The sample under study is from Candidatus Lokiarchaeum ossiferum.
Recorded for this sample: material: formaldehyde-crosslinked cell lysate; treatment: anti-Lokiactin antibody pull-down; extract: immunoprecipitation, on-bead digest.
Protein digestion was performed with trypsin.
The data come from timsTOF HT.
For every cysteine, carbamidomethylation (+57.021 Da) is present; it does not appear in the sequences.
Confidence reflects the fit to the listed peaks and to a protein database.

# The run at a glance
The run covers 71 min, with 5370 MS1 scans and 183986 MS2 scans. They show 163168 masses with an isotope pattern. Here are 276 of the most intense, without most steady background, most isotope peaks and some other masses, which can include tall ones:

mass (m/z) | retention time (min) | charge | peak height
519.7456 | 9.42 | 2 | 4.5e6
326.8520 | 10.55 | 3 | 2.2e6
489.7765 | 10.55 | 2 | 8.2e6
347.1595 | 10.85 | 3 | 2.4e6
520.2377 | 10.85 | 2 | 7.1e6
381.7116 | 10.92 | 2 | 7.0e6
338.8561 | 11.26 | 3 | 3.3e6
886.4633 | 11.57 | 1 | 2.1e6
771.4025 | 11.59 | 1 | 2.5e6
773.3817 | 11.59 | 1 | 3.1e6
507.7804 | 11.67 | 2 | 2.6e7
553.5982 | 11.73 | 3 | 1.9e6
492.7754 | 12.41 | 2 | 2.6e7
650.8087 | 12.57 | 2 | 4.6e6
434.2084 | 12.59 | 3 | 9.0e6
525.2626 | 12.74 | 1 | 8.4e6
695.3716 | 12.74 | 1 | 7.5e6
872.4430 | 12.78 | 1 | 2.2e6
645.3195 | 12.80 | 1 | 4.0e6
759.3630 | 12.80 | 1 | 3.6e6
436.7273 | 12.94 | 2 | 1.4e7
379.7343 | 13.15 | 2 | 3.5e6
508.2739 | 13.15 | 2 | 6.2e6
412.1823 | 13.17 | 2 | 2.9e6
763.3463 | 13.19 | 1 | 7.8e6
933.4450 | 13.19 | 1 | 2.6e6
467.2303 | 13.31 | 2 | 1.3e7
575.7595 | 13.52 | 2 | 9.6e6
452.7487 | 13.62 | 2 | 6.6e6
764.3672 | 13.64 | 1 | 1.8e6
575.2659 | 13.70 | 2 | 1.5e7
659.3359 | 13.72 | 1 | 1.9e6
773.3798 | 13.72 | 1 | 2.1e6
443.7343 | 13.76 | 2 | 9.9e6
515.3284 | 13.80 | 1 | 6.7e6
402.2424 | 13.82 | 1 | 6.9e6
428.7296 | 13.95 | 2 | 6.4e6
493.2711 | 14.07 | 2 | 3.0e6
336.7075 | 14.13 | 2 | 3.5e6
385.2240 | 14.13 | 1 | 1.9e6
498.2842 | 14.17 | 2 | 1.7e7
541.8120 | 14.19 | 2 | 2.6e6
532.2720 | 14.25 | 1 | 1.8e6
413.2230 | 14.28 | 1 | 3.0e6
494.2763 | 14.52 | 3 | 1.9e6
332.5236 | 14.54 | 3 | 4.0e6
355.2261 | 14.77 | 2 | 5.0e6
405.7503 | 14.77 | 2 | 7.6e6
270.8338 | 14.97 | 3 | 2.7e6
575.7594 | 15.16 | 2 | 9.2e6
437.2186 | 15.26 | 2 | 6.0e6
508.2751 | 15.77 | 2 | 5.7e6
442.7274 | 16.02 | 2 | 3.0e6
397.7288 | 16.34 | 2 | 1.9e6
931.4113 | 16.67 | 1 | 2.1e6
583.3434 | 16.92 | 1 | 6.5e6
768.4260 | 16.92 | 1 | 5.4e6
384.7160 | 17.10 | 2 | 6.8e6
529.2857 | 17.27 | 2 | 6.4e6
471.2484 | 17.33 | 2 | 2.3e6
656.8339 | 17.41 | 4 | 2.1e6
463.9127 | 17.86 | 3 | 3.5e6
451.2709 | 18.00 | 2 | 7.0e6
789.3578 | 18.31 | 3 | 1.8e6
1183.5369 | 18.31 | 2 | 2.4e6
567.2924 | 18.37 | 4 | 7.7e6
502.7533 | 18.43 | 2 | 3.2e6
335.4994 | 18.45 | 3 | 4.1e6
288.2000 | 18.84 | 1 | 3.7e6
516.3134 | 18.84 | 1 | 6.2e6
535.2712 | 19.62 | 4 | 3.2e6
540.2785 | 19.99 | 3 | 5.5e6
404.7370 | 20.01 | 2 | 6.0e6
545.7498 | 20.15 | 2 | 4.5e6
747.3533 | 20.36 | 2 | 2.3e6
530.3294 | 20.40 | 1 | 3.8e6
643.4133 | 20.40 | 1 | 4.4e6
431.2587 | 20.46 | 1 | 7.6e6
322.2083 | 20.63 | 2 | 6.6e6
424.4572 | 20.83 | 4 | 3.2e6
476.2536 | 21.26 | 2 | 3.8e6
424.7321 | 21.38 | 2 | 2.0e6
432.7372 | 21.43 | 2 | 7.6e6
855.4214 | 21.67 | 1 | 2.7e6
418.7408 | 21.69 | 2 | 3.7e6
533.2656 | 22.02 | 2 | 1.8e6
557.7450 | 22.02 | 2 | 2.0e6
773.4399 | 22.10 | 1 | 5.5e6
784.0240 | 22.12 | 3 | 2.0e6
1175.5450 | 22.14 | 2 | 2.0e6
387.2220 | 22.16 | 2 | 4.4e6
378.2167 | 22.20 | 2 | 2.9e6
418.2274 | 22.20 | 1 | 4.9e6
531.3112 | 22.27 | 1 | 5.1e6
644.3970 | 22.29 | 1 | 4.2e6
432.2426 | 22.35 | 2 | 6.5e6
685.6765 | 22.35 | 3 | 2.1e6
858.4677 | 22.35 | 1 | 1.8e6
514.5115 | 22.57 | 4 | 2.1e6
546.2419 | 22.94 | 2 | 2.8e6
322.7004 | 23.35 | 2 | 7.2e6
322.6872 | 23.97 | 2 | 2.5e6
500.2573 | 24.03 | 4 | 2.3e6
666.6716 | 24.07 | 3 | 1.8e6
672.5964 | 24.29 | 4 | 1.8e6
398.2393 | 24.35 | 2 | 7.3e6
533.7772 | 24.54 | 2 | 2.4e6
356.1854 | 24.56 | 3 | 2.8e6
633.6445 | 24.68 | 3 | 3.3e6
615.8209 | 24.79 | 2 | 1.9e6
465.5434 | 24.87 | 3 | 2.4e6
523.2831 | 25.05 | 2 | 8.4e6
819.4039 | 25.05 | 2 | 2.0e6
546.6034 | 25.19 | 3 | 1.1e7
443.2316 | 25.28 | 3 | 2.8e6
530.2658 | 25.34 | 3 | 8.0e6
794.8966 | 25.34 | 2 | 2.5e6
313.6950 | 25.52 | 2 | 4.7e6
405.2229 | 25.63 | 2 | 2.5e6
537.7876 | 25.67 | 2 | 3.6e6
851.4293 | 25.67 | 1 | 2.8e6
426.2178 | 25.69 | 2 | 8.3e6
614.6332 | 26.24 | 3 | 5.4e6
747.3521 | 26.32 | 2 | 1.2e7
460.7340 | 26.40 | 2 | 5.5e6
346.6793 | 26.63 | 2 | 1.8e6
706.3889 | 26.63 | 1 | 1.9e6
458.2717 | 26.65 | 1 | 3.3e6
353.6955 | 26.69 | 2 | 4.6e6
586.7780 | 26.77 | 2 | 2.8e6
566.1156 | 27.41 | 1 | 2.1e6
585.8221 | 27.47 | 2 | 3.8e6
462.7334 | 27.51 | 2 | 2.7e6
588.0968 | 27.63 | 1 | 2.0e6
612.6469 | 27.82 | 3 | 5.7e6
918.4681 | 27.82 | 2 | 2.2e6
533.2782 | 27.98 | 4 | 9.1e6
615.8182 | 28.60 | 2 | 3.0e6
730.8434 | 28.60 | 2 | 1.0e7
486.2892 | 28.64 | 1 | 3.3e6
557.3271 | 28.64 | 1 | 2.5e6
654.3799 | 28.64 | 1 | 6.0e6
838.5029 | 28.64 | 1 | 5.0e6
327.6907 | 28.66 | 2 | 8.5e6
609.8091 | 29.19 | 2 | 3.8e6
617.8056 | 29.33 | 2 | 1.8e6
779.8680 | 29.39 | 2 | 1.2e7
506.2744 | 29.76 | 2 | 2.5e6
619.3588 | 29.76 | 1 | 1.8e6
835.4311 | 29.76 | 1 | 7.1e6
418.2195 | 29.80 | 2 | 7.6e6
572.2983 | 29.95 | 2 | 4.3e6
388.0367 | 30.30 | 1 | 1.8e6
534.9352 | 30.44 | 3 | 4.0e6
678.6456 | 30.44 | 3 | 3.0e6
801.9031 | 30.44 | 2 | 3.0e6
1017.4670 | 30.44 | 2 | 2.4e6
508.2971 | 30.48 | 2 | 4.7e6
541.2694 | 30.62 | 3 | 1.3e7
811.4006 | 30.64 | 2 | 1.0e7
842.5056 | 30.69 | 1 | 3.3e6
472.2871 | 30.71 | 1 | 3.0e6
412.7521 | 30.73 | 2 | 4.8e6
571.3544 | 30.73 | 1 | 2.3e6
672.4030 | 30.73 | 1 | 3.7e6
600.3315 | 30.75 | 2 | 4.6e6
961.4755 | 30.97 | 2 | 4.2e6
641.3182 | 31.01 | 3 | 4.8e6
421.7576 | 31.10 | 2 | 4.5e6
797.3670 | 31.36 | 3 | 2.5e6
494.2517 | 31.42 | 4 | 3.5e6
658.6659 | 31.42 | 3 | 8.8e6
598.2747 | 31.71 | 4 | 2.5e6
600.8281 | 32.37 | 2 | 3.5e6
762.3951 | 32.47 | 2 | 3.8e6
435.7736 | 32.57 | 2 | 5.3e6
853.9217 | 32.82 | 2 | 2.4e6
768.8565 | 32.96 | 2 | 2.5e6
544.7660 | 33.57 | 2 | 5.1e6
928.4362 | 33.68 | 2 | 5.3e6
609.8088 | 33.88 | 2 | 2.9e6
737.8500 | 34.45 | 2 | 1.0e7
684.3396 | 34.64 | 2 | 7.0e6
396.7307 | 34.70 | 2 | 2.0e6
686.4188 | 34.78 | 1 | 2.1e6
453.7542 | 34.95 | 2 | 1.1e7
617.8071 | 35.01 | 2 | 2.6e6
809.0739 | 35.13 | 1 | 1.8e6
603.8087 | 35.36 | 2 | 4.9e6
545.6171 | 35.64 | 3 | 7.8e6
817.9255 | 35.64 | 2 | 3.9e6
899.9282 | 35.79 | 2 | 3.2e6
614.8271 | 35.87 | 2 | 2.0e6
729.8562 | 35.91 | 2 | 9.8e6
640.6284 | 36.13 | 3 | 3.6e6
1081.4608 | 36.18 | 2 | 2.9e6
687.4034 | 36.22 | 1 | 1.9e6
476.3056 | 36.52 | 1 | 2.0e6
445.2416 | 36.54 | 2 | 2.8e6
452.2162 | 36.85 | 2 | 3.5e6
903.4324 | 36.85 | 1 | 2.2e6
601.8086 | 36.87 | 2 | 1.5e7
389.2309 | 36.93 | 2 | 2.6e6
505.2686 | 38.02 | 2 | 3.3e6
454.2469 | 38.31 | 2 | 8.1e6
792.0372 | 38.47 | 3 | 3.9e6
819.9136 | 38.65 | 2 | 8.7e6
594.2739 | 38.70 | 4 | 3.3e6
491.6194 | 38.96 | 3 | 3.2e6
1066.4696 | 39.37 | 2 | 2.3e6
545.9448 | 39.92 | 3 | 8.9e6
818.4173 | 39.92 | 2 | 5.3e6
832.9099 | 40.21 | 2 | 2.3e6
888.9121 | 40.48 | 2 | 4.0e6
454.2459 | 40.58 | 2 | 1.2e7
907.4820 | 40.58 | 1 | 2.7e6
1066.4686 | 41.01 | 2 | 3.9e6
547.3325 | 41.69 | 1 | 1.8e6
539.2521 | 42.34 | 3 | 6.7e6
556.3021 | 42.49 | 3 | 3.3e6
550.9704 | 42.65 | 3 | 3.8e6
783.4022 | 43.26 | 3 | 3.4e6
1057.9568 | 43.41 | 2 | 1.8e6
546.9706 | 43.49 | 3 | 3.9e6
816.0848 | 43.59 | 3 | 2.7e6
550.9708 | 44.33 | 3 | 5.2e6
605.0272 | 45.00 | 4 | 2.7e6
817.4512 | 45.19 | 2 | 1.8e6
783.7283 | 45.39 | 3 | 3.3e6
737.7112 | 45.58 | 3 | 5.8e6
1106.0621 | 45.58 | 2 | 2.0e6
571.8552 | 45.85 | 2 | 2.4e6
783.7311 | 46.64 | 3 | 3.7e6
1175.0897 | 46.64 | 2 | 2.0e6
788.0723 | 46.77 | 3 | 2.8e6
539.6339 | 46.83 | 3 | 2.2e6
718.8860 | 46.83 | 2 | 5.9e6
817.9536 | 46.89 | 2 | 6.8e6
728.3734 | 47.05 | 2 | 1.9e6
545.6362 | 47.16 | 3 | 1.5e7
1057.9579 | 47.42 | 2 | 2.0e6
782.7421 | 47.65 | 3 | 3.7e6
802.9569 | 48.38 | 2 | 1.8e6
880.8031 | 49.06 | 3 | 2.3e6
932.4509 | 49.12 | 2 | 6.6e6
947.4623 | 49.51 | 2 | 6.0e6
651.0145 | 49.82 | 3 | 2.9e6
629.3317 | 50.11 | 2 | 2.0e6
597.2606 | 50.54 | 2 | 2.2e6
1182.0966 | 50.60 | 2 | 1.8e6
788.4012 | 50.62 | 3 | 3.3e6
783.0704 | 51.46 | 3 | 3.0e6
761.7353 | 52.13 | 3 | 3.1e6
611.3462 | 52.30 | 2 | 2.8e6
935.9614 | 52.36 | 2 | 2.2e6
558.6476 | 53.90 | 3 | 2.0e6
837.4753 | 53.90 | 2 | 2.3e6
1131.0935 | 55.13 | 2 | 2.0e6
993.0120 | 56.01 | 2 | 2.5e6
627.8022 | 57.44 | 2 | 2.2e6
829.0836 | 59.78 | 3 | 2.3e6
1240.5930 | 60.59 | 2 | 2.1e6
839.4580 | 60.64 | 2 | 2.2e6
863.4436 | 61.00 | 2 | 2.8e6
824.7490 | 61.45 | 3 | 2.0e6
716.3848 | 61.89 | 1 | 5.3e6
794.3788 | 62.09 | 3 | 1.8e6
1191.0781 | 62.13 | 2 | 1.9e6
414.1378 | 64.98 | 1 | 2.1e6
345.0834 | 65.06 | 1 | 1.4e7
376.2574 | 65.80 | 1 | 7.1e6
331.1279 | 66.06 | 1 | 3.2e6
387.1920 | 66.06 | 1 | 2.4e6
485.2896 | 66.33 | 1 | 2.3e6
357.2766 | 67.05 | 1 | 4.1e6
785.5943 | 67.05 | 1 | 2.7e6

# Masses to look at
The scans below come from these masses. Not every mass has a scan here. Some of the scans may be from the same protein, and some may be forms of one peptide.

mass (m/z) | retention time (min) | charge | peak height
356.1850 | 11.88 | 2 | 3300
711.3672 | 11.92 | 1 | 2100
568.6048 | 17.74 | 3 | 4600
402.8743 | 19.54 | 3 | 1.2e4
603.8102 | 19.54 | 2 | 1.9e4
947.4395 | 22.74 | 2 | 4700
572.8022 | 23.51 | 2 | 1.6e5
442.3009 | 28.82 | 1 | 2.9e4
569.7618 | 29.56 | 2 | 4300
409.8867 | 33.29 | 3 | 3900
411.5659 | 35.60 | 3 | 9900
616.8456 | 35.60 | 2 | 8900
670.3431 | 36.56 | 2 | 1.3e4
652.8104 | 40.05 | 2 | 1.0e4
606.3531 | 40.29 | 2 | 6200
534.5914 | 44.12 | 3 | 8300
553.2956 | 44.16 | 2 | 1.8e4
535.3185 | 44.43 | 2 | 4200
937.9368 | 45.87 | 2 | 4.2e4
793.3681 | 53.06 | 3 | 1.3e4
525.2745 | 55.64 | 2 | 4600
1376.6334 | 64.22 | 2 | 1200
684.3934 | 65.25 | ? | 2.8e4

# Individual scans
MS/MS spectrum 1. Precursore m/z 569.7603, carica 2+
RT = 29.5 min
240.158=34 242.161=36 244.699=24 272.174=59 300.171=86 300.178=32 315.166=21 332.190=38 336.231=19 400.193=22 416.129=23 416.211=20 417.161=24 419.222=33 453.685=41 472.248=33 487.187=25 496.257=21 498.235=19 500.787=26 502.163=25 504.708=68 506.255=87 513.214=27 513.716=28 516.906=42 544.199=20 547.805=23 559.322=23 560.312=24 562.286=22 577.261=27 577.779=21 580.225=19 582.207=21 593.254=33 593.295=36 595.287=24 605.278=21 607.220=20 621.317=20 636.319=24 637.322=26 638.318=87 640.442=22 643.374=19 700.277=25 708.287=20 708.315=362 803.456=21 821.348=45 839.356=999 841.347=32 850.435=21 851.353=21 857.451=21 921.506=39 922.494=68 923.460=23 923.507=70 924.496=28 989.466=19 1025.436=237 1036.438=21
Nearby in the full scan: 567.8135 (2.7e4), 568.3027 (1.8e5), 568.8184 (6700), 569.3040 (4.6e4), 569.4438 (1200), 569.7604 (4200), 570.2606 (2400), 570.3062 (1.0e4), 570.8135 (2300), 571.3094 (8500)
Annotation: 839.356 is y8; 708.315 is y7; 1025.436 is y9; 506.255 is y5; 300.171 is b2; 504.708 is y9-NH3++; 272.174 is a2; 821.348 is y8-H2O; 332.190 is y3; 593.295 is y6; 419.222 is y4; 513.716 is y9++ iso1; 513.214 is y9++; 315.166 is y3-NH3
Candidate sequences:
1. LWMDSSSGQK, 0.99
Source protein: VWFA domain-containing protein (NEF87_004186, A0ABY6HX00)

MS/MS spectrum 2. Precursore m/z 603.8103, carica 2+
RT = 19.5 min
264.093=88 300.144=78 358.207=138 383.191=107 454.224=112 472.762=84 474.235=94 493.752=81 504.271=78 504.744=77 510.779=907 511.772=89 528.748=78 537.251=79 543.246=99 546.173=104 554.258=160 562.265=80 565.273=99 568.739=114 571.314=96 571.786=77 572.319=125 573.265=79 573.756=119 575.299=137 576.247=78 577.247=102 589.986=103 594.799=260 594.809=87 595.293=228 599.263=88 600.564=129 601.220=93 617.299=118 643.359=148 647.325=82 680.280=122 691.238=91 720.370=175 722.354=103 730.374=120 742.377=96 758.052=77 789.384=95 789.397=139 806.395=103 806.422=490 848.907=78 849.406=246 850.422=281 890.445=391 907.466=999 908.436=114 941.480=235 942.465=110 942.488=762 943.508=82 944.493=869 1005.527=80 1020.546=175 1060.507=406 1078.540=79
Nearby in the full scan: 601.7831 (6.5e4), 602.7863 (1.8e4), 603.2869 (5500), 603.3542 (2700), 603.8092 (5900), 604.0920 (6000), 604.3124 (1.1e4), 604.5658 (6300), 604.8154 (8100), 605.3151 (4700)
Annotation: 907.466 is y7; 510.779 is y8++; 806.422 is y6; 1060.507 is b9; 890.445 is y7-NH3; 849.406 is b7; 595.293 is parent-NH3++; 720.370 is b6; 1020.546 is y8; 643.359 is y5; 358.207 is y3; 575.299 is y9++; 383.191 is b4-H2O; 789.384 is y6-NH3; 594.809 is parent-H2O++
Candidate sequences:
1. GEITYREPNK, 0.99
Source protein: Glutamyl-tRNA(Gln) amidotransferase subunit D (gatD, A0ABY6HUC2)

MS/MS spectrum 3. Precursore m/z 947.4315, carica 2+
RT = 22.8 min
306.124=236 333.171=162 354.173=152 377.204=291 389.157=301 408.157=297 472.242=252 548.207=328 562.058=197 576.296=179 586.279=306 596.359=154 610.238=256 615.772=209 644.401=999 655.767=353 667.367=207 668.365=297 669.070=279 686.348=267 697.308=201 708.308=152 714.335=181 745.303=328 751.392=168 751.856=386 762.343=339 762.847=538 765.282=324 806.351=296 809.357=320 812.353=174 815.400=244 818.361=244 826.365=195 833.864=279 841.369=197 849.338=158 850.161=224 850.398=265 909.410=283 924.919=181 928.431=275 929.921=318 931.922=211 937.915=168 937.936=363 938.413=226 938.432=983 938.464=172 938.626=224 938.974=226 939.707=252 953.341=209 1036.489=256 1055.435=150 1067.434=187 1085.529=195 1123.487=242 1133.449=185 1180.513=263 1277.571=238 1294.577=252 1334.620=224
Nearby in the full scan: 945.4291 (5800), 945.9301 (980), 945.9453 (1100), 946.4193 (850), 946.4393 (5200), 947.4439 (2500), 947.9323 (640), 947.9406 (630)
Annotation: 938.432 is parent-H2O++; 762.847 is y14++ iso1; 762.343 is y14++; 809.357 is y7; 377.204 is y3; 686.348 is a6; 1180.513 is y11; 1036.489 is y9; 472.242 is b4; 1294.577 is y12; 818.361 is y15-NH3++; 1277.571 is y12-NH3; 697.308 is b6-NH3; 841.369 is b8-NH3; 1085.529 is b10; 714.335 is b6
Candidate sequences:
1. QLETQNGSNIEESSTEK, 0.90
Source protein: Peptidase C39-like domain-containing protein (NEF87_000161, A0ABY6HMT6)

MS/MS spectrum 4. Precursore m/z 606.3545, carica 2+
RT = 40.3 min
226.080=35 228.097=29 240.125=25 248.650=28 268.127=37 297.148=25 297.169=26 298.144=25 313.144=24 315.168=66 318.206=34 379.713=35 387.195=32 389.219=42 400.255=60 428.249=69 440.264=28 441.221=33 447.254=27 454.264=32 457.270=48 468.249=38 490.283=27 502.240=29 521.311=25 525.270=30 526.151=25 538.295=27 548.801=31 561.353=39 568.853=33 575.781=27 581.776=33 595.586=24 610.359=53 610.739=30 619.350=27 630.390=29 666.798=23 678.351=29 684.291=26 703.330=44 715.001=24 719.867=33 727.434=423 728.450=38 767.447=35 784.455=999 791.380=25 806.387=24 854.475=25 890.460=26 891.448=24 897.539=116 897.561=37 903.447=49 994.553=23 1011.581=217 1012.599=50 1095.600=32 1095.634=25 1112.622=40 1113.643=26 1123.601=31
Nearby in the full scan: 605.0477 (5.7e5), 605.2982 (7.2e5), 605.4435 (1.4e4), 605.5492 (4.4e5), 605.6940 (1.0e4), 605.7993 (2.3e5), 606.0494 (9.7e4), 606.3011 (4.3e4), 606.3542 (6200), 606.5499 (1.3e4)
Annotation: 784.455 is y8; 727.434 is y7; 1011.581 is y10; 897.539 is y9; 428.249 is b4; 315.168 is b3; 400.255 is a4; 1112.622 is y11; 468.249 is b5-NH3; 1095.600 is y11-NH3; 440.264 is y9-H2O++; 298.144 is b3-NH3; 994.553 is y10-NH3
Candidate sequences:
1. VTNIGPALEGIK, 0.99
Source protein: VWFA domain-containing protein (NEF87_004186, A0ABY6HX00)

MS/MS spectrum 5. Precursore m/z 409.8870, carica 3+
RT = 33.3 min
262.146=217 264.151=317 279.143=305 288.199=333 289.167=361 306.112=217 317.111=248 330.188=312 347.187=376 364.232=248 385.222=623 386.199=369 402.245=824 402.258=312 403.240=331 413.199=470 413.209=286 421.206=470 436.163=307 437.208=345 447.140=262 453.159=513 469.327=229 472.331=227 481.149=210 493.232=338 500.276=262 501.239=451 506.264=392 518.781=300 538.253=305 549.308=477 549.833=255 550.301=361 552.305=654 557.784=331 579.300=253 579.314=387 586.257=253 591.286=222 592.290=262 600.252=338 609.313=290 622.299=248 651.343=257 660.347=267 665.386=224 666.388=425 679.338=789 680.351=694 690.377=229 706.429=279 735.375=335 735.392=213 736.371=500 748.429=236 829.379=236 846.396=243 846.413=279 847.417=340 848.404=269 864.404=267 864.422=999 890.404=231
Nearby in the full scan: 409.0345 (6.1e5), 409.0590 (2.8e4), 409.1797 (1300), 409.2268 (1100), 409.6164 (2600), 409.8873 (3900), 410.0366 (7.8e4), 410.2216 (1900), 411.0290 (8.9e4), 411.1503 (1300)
Annotation: 864.422 is y7; 402.245 is y3; 679.338 is b6; 385.222 is y3-NH3; 549.308 is y4; 501.239 is y8++; 550.301 is b5; 735.375 is y6; 288.199 is y2; 557.784 is y9++; 846.413 is y7-H2O; 660.347 is y5-H2O; 651.343 is a6; 364.232 is b3
Candidate sequences:
1. IIHEGEFNLR, 0.99
Source protein: Apea-like HEPN domain-containing protein (NEF87_004837, A0ABY6I0A3)

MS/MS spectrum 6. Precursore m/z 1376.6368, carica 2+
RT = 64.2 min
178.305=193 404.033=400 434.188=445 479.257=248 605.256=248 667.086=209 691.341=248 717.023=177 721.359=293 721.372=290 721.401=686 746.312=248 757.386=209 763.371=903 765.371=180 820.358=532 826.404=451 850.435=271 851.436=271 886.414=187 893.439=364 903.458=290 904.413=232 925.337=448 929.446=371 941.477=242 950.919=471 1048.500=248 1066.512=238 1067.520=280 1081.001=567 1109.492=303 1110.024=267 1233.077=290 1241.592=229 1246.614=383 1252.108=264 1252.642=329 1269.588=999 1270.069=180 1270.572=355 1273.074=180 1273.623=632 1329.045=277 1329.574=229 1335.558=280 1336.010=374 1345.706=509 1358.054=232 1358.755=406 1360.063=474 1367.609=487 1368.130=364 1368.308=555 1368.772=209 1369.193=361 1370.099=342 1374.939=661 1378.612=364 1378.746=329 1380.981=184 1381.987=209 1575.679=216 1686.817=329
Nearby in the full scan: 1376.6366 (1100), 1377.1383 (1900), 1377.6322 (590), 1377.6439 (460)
Annotation: 1269.588 is y22++; 763.371 is b7; 721.401 is y6; 1367.609 is parent-H2O++; 1368.130 is parent-NH3++; 1067.520 is b10 iso1; 850.435 is y7; 851.436 is y7 iso1; 479.257 is y4; 1048.500 is b10-H2O; 1066.512 is b10
Candidate sequences:
1. VDTGYNIGVFLTDDCTMEEIGFQK, 0.70
2. anything else, 0.30
Source protein: Glutamyl-tRNA(Gln) amidotransferase subunit D (gatD, A0ABY6HUC2), if the peptide is right

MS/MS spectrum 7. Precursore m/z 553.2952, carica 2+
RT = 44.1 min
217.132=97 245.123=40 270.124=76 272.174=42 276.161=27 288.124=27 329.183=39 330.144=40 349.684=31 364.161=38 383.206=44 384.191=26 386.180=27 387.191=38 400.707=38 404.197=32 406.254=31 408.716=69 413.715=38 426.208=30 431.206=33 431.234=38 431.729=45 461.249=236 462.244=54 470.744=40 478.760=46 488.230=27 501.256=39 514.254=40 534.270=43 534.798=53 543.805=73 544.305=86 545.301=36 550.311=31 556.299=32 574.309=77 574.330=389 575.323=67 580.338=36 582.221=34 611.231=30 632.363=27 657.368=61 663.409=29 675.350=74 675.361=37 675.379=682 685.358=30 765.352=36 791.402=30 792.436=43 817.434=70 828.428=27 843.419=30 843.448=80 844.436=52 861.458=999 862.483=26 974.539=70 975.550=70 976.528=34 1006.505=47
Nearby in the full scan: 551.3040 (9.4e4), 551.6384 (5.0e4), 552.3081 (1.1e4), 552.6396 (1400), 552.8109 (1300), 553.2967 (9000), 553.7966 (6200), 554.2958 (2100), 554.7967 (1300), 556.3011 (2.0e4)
Annotation: 861.458 is y7; 675.379 is y6; 574.330 is y5; 461.249 is y4; 843.448 is y7-H2O; 974.539 is y8; 975.550 is y8 iso1; 657.368 is y6-H2O; 844.436 is y7-NH3; 478.760 is y8-H2O++; 514.254 is b4-H2O; 329.183 is y6-H2O++; 387.191 is y3-NH3; 431.234 is y7++; 431.206 is b3; 276.161 is y2
Candidate sequences:
1. MIWTLGQTR, 0.99
Source protein: Glutamyl-tRNA(Gln) amidotransferase subunit D (gatD, A0ABY6HUC2)

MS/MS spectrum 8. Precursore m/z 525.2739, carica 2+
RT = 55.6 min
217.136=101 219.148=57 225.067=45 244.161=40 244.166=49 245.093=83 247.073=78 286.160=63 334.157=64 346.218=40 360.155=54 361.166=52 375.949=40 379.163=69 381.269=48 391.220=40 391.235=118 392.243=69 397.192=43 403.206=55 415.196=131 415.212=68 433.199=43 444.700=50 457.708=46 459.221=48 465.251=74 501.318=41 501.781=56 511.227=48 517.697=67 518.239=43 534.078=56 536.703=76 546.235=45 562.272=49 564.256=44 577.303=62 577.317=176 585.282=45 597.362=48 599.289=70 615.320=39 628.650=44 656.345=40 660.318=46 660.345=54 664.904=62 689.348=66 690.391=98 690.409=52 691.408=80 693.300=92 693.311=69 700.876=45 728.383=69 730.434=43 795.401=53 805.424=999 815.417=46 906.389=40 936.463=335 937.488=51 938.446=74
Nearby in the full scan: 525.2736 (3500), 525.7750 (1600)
Annotation: 805.424 is y6; 936.463 is y7; 577.317 is y4; 415.196 is DIW internal; 391.235 is y3; 217.136 is a2; 690.391 is y5; 360.155 is b3; 244.166 is y2; 546.235 is MDIW internal
Candidate sequences:
1. LMDIWFPK, 0.99
Source protein: 2,3-diketo-5-methylthiopentyl-1-phosphate enolase (NEF87_003842, A0ABY6HYZ9)

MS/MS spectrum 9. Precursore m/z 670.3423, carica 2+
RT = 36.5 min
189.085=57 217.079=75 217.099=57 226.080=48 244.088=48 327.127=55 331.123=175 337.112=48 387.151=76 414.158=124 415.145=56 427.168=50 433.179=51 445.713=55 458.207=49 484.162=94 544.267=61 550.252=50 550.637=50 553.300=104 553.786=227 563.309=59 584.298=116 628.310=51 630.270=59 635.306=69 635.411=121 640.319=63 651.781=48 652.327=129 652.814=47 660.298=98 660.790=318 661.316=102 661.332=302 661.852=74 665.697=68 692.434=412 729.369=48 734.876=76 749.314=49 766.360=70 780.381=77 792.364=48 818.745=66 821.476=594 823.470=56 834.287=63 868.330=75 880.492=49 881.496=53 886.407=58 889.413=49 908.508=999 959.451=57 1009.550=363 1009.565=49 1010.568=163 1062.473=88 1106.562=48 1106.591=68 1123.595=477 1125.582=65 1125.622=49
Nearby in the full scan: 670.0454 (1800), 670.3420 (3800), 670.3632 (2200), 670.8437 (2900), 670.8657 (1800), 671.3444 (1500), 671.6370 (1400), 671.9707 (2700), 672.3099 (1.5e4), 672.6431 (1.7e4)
Annotation: 908.508 is y8; 821.476 is y7; 1123.595 is y10; 692.434 is y6; 1009.550 is y9; 661.332 is parent-H2O++; 553.786 is y10-NH3++; 331.123 is b3; 414.158 is b4-H2O; 635.411 is y5; 553.300 is y10-H2O++; 1062.473 is b10-H2O; 217.079 is b2; 868.330 is b8; 189.085 is a2; 415.145 is b4-NH3; 1106.562 is y10-NH3
Candidate sequences:
1. SENTSEGYLVIK, 0.99
Source protein: Glutamyl-tRNA(Gln) amidotransferase subunit D (gatD, A0ABY6HUC2)

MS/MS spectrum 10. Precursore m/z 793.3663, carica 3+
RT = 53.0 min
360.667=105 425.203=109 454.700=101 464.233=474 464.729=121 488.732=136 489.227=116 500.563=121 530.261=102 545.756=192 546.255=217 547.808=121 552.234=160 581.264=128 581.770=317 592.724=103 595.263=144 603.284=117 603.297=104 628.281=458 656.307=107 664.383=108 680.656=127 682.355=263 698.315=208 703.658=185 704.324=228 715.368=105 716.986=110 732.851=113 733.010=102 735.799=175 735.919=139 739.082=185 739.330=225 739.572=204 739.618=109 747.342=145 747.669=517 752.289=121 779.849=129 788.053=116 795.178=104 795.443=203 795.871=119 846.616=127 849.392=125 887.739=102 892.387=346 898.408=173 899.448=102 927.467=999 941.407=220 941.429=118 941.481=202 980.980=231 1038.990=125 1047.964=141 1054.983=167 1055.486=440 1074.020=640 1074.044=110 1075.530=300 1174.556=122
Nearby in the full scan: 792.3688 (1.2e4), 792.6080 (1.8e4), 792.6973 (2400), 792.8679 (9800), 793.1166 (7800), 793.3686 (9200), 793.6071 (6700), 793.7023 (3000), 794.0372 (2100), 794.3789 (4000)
Annotation: 1074.020 is y18++; 682.355 is y5; 980.980 is y16++; 795.443 is y6; 735.799 is b13++; 898.408 is b16++; 547.808 is y9++; 899.448 is y15++
Candidate sequences:
1. CAGEYFKPEDSGELLVWYSK, 0.90
Source protein: VWFA domain-containing protein (NEF87_004186, A0ABY6HX00)

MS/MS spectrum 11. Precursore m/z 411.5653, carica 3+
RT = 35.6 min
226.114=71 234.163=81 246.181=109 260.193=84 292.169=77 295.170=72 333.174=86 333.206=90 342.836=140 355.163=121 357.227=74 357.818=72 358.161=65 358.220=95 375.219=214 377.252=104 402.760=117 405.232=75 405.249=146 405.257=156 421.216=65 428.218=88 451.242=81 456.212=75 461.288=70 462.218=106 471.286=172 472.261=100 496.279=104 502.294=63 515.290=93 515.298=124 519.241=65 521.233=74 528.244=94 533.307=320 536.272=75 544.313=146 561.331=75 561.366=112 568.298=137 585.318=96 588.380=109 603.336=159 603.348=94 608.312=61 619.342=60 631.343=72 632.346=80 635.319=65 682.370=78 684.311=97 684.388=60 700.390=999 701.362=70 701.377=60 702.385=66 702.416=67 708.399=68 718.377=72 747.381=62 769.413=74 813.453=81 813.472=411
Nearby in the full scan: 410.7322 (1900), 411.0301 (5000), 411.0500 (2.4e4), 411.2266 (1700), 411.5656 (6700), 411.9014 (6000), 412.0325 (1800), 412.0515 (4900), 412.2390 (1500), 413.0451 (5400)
Annotation: 700.390 is y6; 813.472 is y7; 533.307 is b5; 375.219 is y3; 471.286 is y8++; 603.336 is y5; 405.249 is YKL internal; 515.298 is b5-H2O; 246.181 is y2; 585.318 is y5-H2O; 682.370 is y6-H2O; 358.161 is EVE internal
Candidate sequences:
1. GAYKLPEVEVK, 0.99
Source protein: Glutamyl-tRNA(Gln) amidotransferase subunit D (gatD, A0ABY6HUC2)

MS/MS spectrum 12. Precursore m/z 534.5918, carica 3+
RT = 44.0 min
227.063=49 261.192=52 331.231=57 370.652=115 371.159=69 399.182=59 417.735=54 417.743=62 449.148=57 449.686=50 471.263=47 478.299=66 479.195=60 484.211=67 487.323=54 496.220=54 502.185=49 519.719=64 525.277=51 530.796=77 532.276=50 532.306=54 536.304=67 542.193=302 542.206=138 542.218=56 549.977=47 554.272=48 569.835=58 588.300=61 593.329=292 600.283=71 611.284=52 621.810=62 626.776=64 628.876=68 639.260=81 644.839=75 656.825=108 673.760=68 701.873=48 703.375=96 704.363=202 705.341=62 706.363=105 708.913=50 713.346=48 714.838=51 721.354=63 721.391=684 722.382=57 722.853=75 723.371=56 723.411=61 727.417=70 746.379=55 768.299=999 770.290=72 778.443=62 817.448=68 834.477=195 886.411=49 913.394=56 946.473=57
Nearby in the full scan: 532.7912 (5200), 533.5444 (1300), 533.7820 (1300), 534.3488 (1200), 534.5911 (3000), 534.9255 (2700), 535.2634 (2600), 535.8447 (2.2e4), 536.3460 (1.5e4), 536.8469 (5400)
Annotation: 768.299 is b7; 721.391 is y6; 593.329 is y5; 704.363 is y6-NH3; 834.477 is y7; 542.206 is b5; 656.825 is y11++; 703.375 is y6-H2O; 639.260 is b6; 530.796 is y9++; 817.448 is y7-NH3; 478.299 is y4; 417.743 is y7++; 588.300 is y10++; 946.473 is y8-NH3; 331.231 is y3; 496.220 is b9-H2O++; 713.346 is y12-H2O++
Candidate sequences:
1. SAMHDPEIQDFLAK, 0.99
Source protein: VWFA domain-containing protein (NEF87_004186, A0ABY6HX00)

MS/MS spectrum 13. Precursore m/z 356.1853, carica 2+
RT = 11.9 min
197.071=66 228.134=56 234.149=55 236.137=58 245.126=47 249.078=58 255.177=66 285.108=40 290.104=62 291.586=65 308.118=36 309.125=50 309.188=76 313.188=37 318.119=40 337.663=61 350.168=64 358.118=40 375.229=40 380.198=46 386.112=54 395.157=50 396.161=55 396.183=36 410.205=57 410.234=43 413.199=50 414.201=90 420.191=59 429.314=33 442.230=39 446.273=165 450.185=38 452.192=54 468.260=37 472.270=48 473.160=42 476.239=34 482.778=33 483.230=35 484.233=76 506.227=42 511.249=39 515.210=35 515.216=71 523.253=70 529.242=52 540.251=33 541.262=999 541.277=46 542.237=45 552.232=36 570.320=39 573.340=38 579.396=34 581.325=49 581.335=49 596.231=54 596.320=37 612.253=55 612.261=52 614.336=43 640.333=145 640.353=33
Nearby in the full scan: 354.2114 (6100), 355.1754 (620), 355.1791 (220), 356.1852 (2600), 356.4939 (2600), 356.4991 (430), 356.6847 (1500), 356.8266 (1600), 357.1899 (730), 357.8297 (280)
Annotation: 541.262 is y5; 640.333 is y6; 484.233 is y4; 523.253 is y5-H2O; 228.134 is b3; 234.149 is y2; 395.157 is GYSS internal
Candidate sequences:
1. AVGYSSK, 0.90
Source protein: Peptidase C39-like domain-containing protein (NEF87_000161, A0ABY6HMT6)

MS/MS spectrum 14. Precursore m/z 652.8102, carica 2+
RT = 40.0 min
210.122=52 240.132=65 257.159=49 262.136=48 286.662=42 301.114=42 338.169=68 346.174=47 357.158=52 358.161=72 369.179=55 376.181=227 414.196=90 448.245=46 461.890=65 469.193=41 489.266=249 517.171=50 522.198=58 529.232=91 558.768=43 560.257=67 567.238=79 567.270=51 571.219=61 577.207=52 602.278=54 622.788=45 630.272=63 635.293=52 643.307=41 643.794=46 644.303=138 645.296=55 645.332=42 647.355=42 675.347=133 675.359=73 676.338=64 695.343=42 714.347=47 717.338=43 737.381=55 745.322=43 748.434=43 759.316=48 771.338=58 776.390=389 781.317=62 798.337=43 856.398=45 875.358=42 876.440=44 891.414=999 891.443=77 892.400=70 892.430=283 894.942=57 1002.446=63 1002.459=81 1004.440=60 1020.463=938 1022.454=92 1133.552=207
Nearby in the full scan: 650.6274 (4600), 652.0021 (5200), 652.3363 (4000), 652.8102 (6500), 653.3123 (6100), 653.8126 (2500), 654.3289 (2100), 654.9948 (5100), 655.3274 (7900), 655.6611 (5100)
Annotation: 891.414 is y7; 1020.463 is y8; 776.390 is y6; 489.266 is y4; 376.181 is y3; 1133.552 is y9; 644.303 is parent-NH3++; 675.347 is y5; 529.232 is b5; 414.196 is b4; 1002.459 is y8-H2O; 358.161 is IED internal; 630.272 is b6; 602.278 is a6; 567.270 is y9++; 257.159 is a3; 262.136 is y2; 643.794 is parent-H2O++; 558.768 is y9-NH3++; 798.337 is b7-H2O
Candidate sequences:
1. GNIEDTWLNDK, 0.99
Source protein: Glutamyl-tRNA(Gln) amidotransferase subunit D (gatD, A0ABY6HUC2)

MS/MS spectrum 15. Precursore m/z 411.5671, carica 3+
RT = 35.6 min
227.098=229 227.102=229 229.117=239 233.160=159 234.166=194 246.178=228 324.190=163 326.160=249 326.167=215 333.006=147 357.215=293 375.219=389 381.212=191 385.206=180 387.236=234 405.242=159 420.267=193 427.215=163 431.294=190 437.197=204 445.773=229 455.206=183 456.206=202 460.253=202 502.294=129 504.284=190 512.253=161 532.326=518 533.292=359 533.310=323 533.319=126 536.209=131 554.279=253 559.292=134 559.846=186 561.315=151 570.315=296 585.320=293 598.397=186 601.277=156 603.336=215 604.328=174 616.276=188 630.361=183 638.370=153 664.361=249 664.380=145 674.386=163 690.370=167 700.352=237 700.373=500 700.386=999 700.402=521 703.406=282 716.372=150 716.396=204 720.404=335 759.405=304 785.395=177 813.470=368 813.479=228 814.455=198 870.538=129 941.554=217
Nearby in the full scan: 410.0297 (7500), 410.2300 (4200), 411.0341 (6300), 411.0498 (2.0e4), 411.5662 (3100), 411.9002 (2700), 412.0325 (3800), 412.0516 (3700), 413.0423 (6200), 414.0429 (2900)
Same precursor as scan 11 and at about the same time. The peaks in common include that scan's b5, y2, y3, y5, y6 and y7.
Annotation: 700.386 is y6; 375.219 is y3; 813.470 is y7; 533.310 is b5; 759.405 is b7; 357.215 is y3-H2O; 585.320 is y5-H2O; 554.279 is PEVEV internal; 246.178 is y2; 941.554 is y8; 603.336 is y5; 630.361 is b6
Candidate sequences:
1. GAYKLPEVEVK, 0.99
Source protein: Glutamyl-tRNA(Gln) amidotransferase subunit D (gatD, A0ABY6HUC2)

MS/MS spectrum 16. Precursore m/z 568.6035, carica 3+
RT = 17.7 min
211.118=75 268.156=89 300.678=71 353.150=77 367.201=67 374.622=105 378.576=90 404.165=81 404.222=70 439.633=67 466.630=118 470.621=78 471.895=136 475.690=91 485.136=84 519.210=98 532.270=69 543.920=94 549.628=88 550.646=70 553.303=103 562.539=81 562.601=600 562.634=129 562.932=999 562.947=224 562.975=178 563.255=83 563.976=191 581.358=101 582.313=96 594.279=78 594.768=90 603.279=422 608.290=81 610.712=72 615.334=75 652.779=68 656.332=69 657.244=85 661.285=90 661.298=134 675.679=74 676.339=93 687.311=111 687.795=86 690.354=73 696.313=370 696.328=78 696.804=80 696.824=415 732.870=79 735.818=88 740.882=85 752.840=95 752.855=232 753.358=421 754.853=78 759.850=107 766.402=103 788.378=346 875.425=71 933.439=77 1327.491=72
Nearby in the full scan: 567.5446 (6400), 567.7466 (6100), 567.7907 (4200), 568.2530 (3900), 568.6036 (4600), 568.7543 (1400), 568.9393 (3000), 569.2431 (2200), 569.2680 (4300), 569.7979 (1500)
Annotation: no ion series assigned
Candidate sequences: unknown

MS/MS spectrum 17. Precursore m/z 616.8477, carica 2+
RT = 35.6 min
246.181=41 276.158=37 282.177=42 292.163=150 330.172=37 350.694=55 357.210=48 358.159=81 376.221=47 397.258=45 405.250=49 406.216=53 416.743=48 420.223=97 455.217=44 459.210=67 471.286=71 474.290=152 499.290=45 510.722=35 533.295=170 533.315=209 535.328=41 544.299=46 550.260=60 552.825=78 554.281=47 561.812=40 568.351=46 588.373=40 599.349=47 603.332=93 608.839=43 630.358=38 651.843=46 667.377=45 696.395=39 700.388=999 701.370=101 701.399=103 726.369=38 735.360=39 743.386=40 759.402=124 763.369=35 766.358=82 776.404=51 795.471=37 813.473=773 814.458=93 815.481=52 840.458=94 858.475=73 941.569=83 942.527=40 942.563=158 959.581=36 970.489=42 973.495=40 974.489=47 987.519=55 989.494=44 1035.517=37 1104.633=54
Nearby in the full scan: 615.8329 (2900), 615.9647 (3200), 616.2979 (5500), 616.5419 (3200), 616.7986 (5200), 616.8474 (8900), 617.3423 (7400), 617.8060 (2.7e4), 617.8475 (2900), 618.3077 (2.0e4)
The same neutral mass as scan 15, at another charge and at about the same time. Recurring here: scan 15's b5, b6, b7, y2, y5, y6, y7 and y8.
Annotation: 700.388 is y6; 813.473 is y7; 533.315 is b5; 474.290 is y4; 292.163 is YK internal; 759.402 is b7; 420.223 is b4; 840.458 is b8-H2O; 603.332 is y5; 941.569 is y8; 358.159 is EVE internal; 552.825 is y9++; 858.475 is b8; 471.286 is y8++; 350.694 is y6++; 987.519 is b9; 1104.633 is y9; 405.250 is YKL internal; 357.210 is y3-H2O; 554.281 is PEVEV internal; 544.299 is y9-NH3++; 455.217 is PEVE internal; 970.489 is b9-NH3; 246.181 is y2; 630.358 is b6; 795.471 is y7-H2O
Candidate sequences:
1. GAYKLPEVEVK, 0.99
Source protein: Glutamyl-tRNA(Gln) amidotransferase subunit D (gatD, A0ABY6HUC2)

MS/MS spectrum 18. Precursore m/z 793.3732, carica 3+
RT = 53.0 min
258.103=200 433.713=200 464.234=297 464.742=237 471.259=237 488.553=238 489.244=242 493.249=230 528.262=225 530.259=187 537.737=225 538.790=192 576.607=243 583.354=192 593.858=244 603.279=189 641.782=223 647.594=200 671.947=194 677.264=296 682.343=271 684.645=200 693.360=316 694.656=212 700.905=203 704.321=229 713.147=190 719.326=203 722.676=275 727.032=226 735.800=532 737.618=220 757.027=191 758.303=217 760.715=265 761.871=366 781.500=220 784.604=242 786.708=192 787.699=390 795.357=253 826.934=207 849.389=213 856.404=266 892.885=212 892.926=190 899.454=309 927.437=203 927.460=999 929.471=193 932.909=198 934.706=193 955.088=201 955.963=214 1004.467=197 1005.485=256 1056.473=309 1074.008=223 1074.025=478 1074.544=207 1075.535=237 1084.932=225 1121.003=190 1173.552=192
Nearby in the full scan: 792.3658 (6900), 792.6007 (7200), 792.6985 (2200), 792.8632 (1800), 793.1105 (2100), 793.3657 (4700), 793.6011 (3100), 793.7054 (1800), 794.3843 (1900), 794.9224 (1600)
Same precursor as scan 10 and at about the same time. Recurring here: that scan's b13++, y5, y15++ and y18++.
Annotation: 735.800 is b13++; 1074.025 is y18++; 787.699 is parent-NH3+++; 761.871 is y13++; 899.454 is y15++; 682.343 is y5; 538.790 is y9-H2O++
Candidate sequences:
1. CAGEYFKPEDSGELLVWYSK, 0.90
Source protein: VWFA domain-containing protein (NEF87_004186, A0ABY6HX00)

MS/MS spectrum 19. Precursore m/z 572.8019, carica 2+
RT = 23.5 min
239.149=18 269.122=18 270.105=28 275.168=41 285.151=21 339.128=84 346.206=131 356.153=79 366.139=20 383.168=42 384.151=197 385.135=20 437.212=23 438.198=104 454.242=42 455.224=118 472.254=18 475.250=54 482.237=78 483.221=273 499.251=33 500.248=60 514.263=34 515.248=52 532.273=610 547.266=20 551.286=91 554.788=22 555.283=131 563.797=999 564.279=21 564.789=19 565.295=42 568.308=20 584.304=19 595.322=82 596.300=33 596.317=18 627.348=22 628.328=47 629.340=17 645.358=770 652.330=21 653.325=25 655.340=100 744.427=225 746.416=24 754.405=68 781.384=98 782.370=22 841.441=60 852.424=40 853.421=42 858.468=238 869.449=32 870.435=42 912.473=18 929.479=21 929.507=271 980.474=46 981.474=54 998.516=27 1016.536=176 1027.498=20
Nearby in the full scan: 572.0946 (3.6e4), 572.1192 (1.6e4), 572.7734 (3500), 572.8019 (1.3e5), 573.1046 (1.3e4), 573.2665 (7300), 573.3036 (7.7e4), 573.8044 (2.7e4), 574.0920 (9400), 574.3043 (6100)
Annotation: no ion series assigned
Candidate sequences: no reliable match

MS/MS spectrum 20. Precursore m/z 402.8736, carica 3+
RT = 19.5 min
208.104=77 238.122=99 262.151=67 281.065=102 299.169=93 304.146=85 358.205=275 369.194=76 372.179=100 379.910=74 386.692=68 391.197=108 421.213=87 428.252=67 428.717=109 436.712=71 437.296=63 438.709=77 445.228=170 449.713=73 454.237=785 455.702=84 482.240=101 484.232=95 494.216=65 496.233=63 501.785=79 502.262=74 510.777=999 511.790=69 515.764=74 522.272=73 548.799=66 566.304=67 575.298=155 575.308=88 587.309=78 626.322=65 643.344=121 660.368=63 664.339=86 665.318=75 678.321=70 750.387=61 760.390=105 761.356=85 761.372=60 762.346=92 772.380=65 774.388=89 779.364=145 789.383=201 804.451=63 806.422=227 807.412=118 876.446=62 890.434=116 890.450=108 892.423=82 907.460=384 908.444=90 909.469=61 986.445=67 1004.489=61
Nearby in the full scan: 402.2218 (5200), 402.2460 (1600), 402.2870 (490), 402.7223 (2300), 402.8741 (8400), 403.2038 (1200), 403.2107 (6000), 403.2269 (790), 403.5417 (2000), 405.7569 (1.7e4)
Same neutral mass as scan 2, at another charge and at about the same time. Shared peaks include scan 2's y3, y5, y6, y7, y8++ and y9++.
Annotation: 510.777 is y8++; 454.237 is y7++; 907.460 is y7; 358.205 is y3; 806.422 is y6; 789.383 is y6-NH3; 445.228 is y7-H2O++; 575.298 is y9++; 643.344 is y5; 890.434 is y7-NH3; 502.262 is y8-NH3++; 566.304 is y9-H2O++; 626.322 is y5-NH3
Candidate sequences:
1. GEITYREPNK, 0.99
Source protein: Glutamyl-tRNA(Gln) amidotransferase subunit D (gatD, A0ABY6HUC2)

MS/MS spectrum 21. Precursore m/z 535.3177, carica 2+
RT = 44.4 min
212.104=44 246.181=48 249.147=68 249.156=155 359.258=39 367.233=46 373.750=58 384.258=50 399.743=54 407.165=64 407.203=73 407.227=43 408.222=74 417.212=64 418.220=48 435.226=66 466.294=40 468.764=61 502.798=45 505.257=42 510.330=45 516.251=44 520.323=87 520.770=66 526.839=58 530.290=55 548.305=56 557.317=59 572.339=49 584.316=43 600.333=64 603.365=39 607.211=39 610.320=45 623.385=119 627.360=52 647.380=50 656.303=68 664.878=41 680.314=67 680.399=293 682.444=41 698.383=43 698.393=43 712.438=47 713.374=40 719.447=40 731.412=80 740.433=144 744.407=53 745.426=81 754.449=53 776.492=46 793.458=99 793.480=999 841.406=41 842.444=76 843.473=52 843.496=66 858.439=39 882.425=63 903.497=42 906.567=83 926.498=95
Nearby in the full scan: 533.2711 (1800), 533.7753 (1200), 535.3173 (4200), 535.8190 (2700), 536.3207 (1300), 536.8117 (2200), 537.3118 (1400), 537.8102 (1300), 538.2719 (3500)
Annotation: 793.480 is y7; 680.399 is y6; 249.156 is a2; 906.567 is y8; 435.226 is IGTY internal; 548.305 is b5; 246.181 is y2
Candidate sequences:
1. YIIGTYIVK, 0.99
Source protein: 2,3-diketo-5-methylthiopentyl-1-phosphate enolase (NEF87_003842, A0ABY6HYZ9)

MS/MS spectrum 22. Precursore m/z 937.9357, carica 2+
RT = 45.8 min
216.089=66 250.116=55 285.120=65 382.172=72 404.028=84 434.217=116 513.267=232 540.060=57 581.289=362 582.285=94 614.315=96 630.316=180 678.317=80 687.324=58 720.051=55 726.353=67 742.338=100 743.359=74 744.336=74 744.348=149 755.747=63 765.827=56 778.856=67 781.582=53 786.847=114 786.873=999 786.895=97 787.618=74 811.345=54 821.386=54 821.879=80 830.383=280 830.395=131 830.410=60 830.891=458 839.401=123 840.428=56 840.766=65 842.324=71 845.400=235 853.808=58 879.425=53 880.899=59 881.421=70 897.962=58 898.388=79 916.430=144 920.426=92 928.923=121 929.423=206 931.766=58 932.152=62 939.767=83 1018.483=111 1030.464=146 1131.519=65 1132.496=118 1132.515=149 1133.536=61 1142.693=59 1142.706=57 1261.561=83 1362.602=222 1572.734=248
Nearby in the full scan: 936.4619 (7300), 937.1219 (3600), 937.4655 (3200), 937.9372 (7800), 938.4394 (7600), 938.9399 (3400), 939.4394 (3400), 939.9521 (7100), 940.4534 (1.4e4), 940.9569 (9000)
Annotation: no ion series assigned
Candidate sequences: not identified

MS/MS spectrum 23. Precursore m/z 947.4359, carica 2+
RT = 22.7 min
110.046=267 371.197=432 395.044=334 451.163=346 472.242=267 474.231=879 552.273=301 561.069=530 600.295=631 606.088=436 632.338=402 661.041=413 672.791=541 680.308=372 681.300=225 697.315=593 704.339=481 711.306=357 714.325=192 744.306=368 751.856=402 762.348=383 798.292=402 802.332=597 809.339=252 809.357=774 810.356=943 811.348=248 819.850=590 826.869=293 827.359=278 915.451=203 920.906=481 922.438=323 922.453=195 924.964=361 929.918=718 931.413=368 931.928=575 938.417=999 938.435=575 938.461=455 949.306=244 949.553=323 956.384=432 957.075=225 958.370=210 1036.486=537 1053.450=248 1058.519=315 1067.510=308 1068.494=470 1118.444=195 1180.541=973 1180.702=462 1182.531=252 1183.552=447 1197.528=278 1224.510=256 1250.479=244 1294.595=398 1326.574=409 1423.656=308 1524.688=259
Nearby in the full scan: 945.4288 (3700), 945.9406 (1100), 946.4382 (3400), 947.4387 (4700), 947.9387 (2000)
Same precursor as scan 3 and at about the same time. Recurring here: that scan's b4, y7, y9, y12 and y14++.
Annotation: 1180.541 is y11; 809.357 is y7; 600.295 is b5; 697.315 is b6-NH3; 938.435 is parent-H2O++; 1036.486 is y9; 1068.494 is b10-NH3; 371.197 is b3; 1326.574 is b12-NH3; 1294.595 is y12; 762.348 is y14++; 680.308 is y6; 922.438 is y8; 1067.510 is b10-H2O; 826.869 is y15++; 472.242 is b4
Candidate sequences:
1. QLETQNGSNIEESSTEK, 0.99
Source protein: Peptidase C39-like domain-containing protein (NEF87_000161, A0ABY6HMT6)

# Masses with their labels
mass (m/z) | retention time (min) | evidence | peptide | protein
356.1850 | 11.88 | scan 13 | AVGYSSK | Peptidase C39-like domain-containing protein (A0ABY6HMT6)
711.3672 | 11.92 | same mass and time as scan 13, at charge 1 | AVGYSSK | Peptidase C39-like domain-containing protein (A0ABY6HMT6)
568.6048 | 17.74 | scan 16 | unknown | -
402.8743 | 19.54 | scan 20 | GEITYREPNK | gatD
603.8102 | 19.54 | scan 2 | GEITYREPNK | gatD
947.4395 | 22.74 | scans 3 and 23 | QLETQNGSNIEESSTEK | Peptidase C39-like domain-containing protein (A0ABY6HMT6)
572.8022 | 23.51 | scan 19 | unknown | -
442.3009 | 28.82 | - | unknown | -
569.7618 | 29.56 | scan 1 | LWMDSSSGQK | VWFA domain-containing protein (A0ABY6HX00)
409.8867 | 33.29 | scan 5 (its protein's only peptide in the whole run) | IIHEGEFNLR | Apea-like HEPN domain-containing protein (A0ABY6I0A3) (rests on one peptide)
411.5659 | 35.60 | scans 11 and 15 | GAYKLPEVEVK | gatD
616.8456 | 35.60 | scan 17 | GAYKLPEVEVK | gatD
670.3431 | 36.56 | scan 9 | SENTSEGYLVIK | gatD
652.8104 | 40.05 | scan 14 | GNIEDTWLNDK | gatD
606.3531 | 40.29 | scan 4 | VTNIGPALEGIK | VWFA domain-containing protein (A0ABY6HX00)
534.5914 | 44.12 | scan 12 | SAMHDPEIQDFLAK | VWFA domain-containing protein (A0ABY6HX00)
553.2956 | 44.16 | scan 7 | MIWTLGQTR | gatD
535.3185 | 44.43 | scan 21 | YIIGTYIVK | 2,3-diketo-5-methylthiopentyl-1-phosphate enolase (A0ABY6HYZ9)
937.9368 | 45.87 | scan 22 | unknown | -
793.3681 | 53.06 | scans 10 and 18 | CAGEYFKPEDSGELLVWYSK | VWFA domain-containing protein (A0ABY6HX00)
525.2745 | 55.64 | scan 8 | LMDIWFPK | 2,3-diketo-5-methylthiopentyl-1-phosphate enolase (A0ABY6HYZ9)
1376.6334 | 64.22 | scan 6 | VDTGYNIGVFLTDDCTMEEIGFQK (uncertain) | gatD, if the peptide is right
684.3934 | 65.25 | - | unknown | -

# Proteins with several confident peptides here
- Scans 1, 4, 10, 12 and 18: 4 peptides of VWFA domain-containing protein (NEF87_004186, A0ABY6HX00). These scans cover residues 545-570, 622-631 and 729-748 of its 763 residues.
- Scans 2, 7, 9, 11, 14, 15, 17 and 20: 5 peptides of Glutamyl-tRNA(Gln) amidotransferase subunit D (gatD, A0ABY6HUC2). These scans cover residues 50-61, 86-96, 304-314, 414-422 and 437-446 of its 475 residues. Scan 6 may belong here too.
- Scans 3, 13 and 23: 2 peptides of Peptidase C39-like domain-containing protein (NEF87_000161, A0ABY6HMT6). These scans cover residues 76-82 and 242-258 of its 448 residues.
- Scans 8 and 21: 2 peptides of 2,3-diketo-5-methylthiopentyl-1-phosphate enolase (NEF87_003842, A0ABY6HYZ9). These scans cover residues 25-33 and 135-142 of its 175 residues.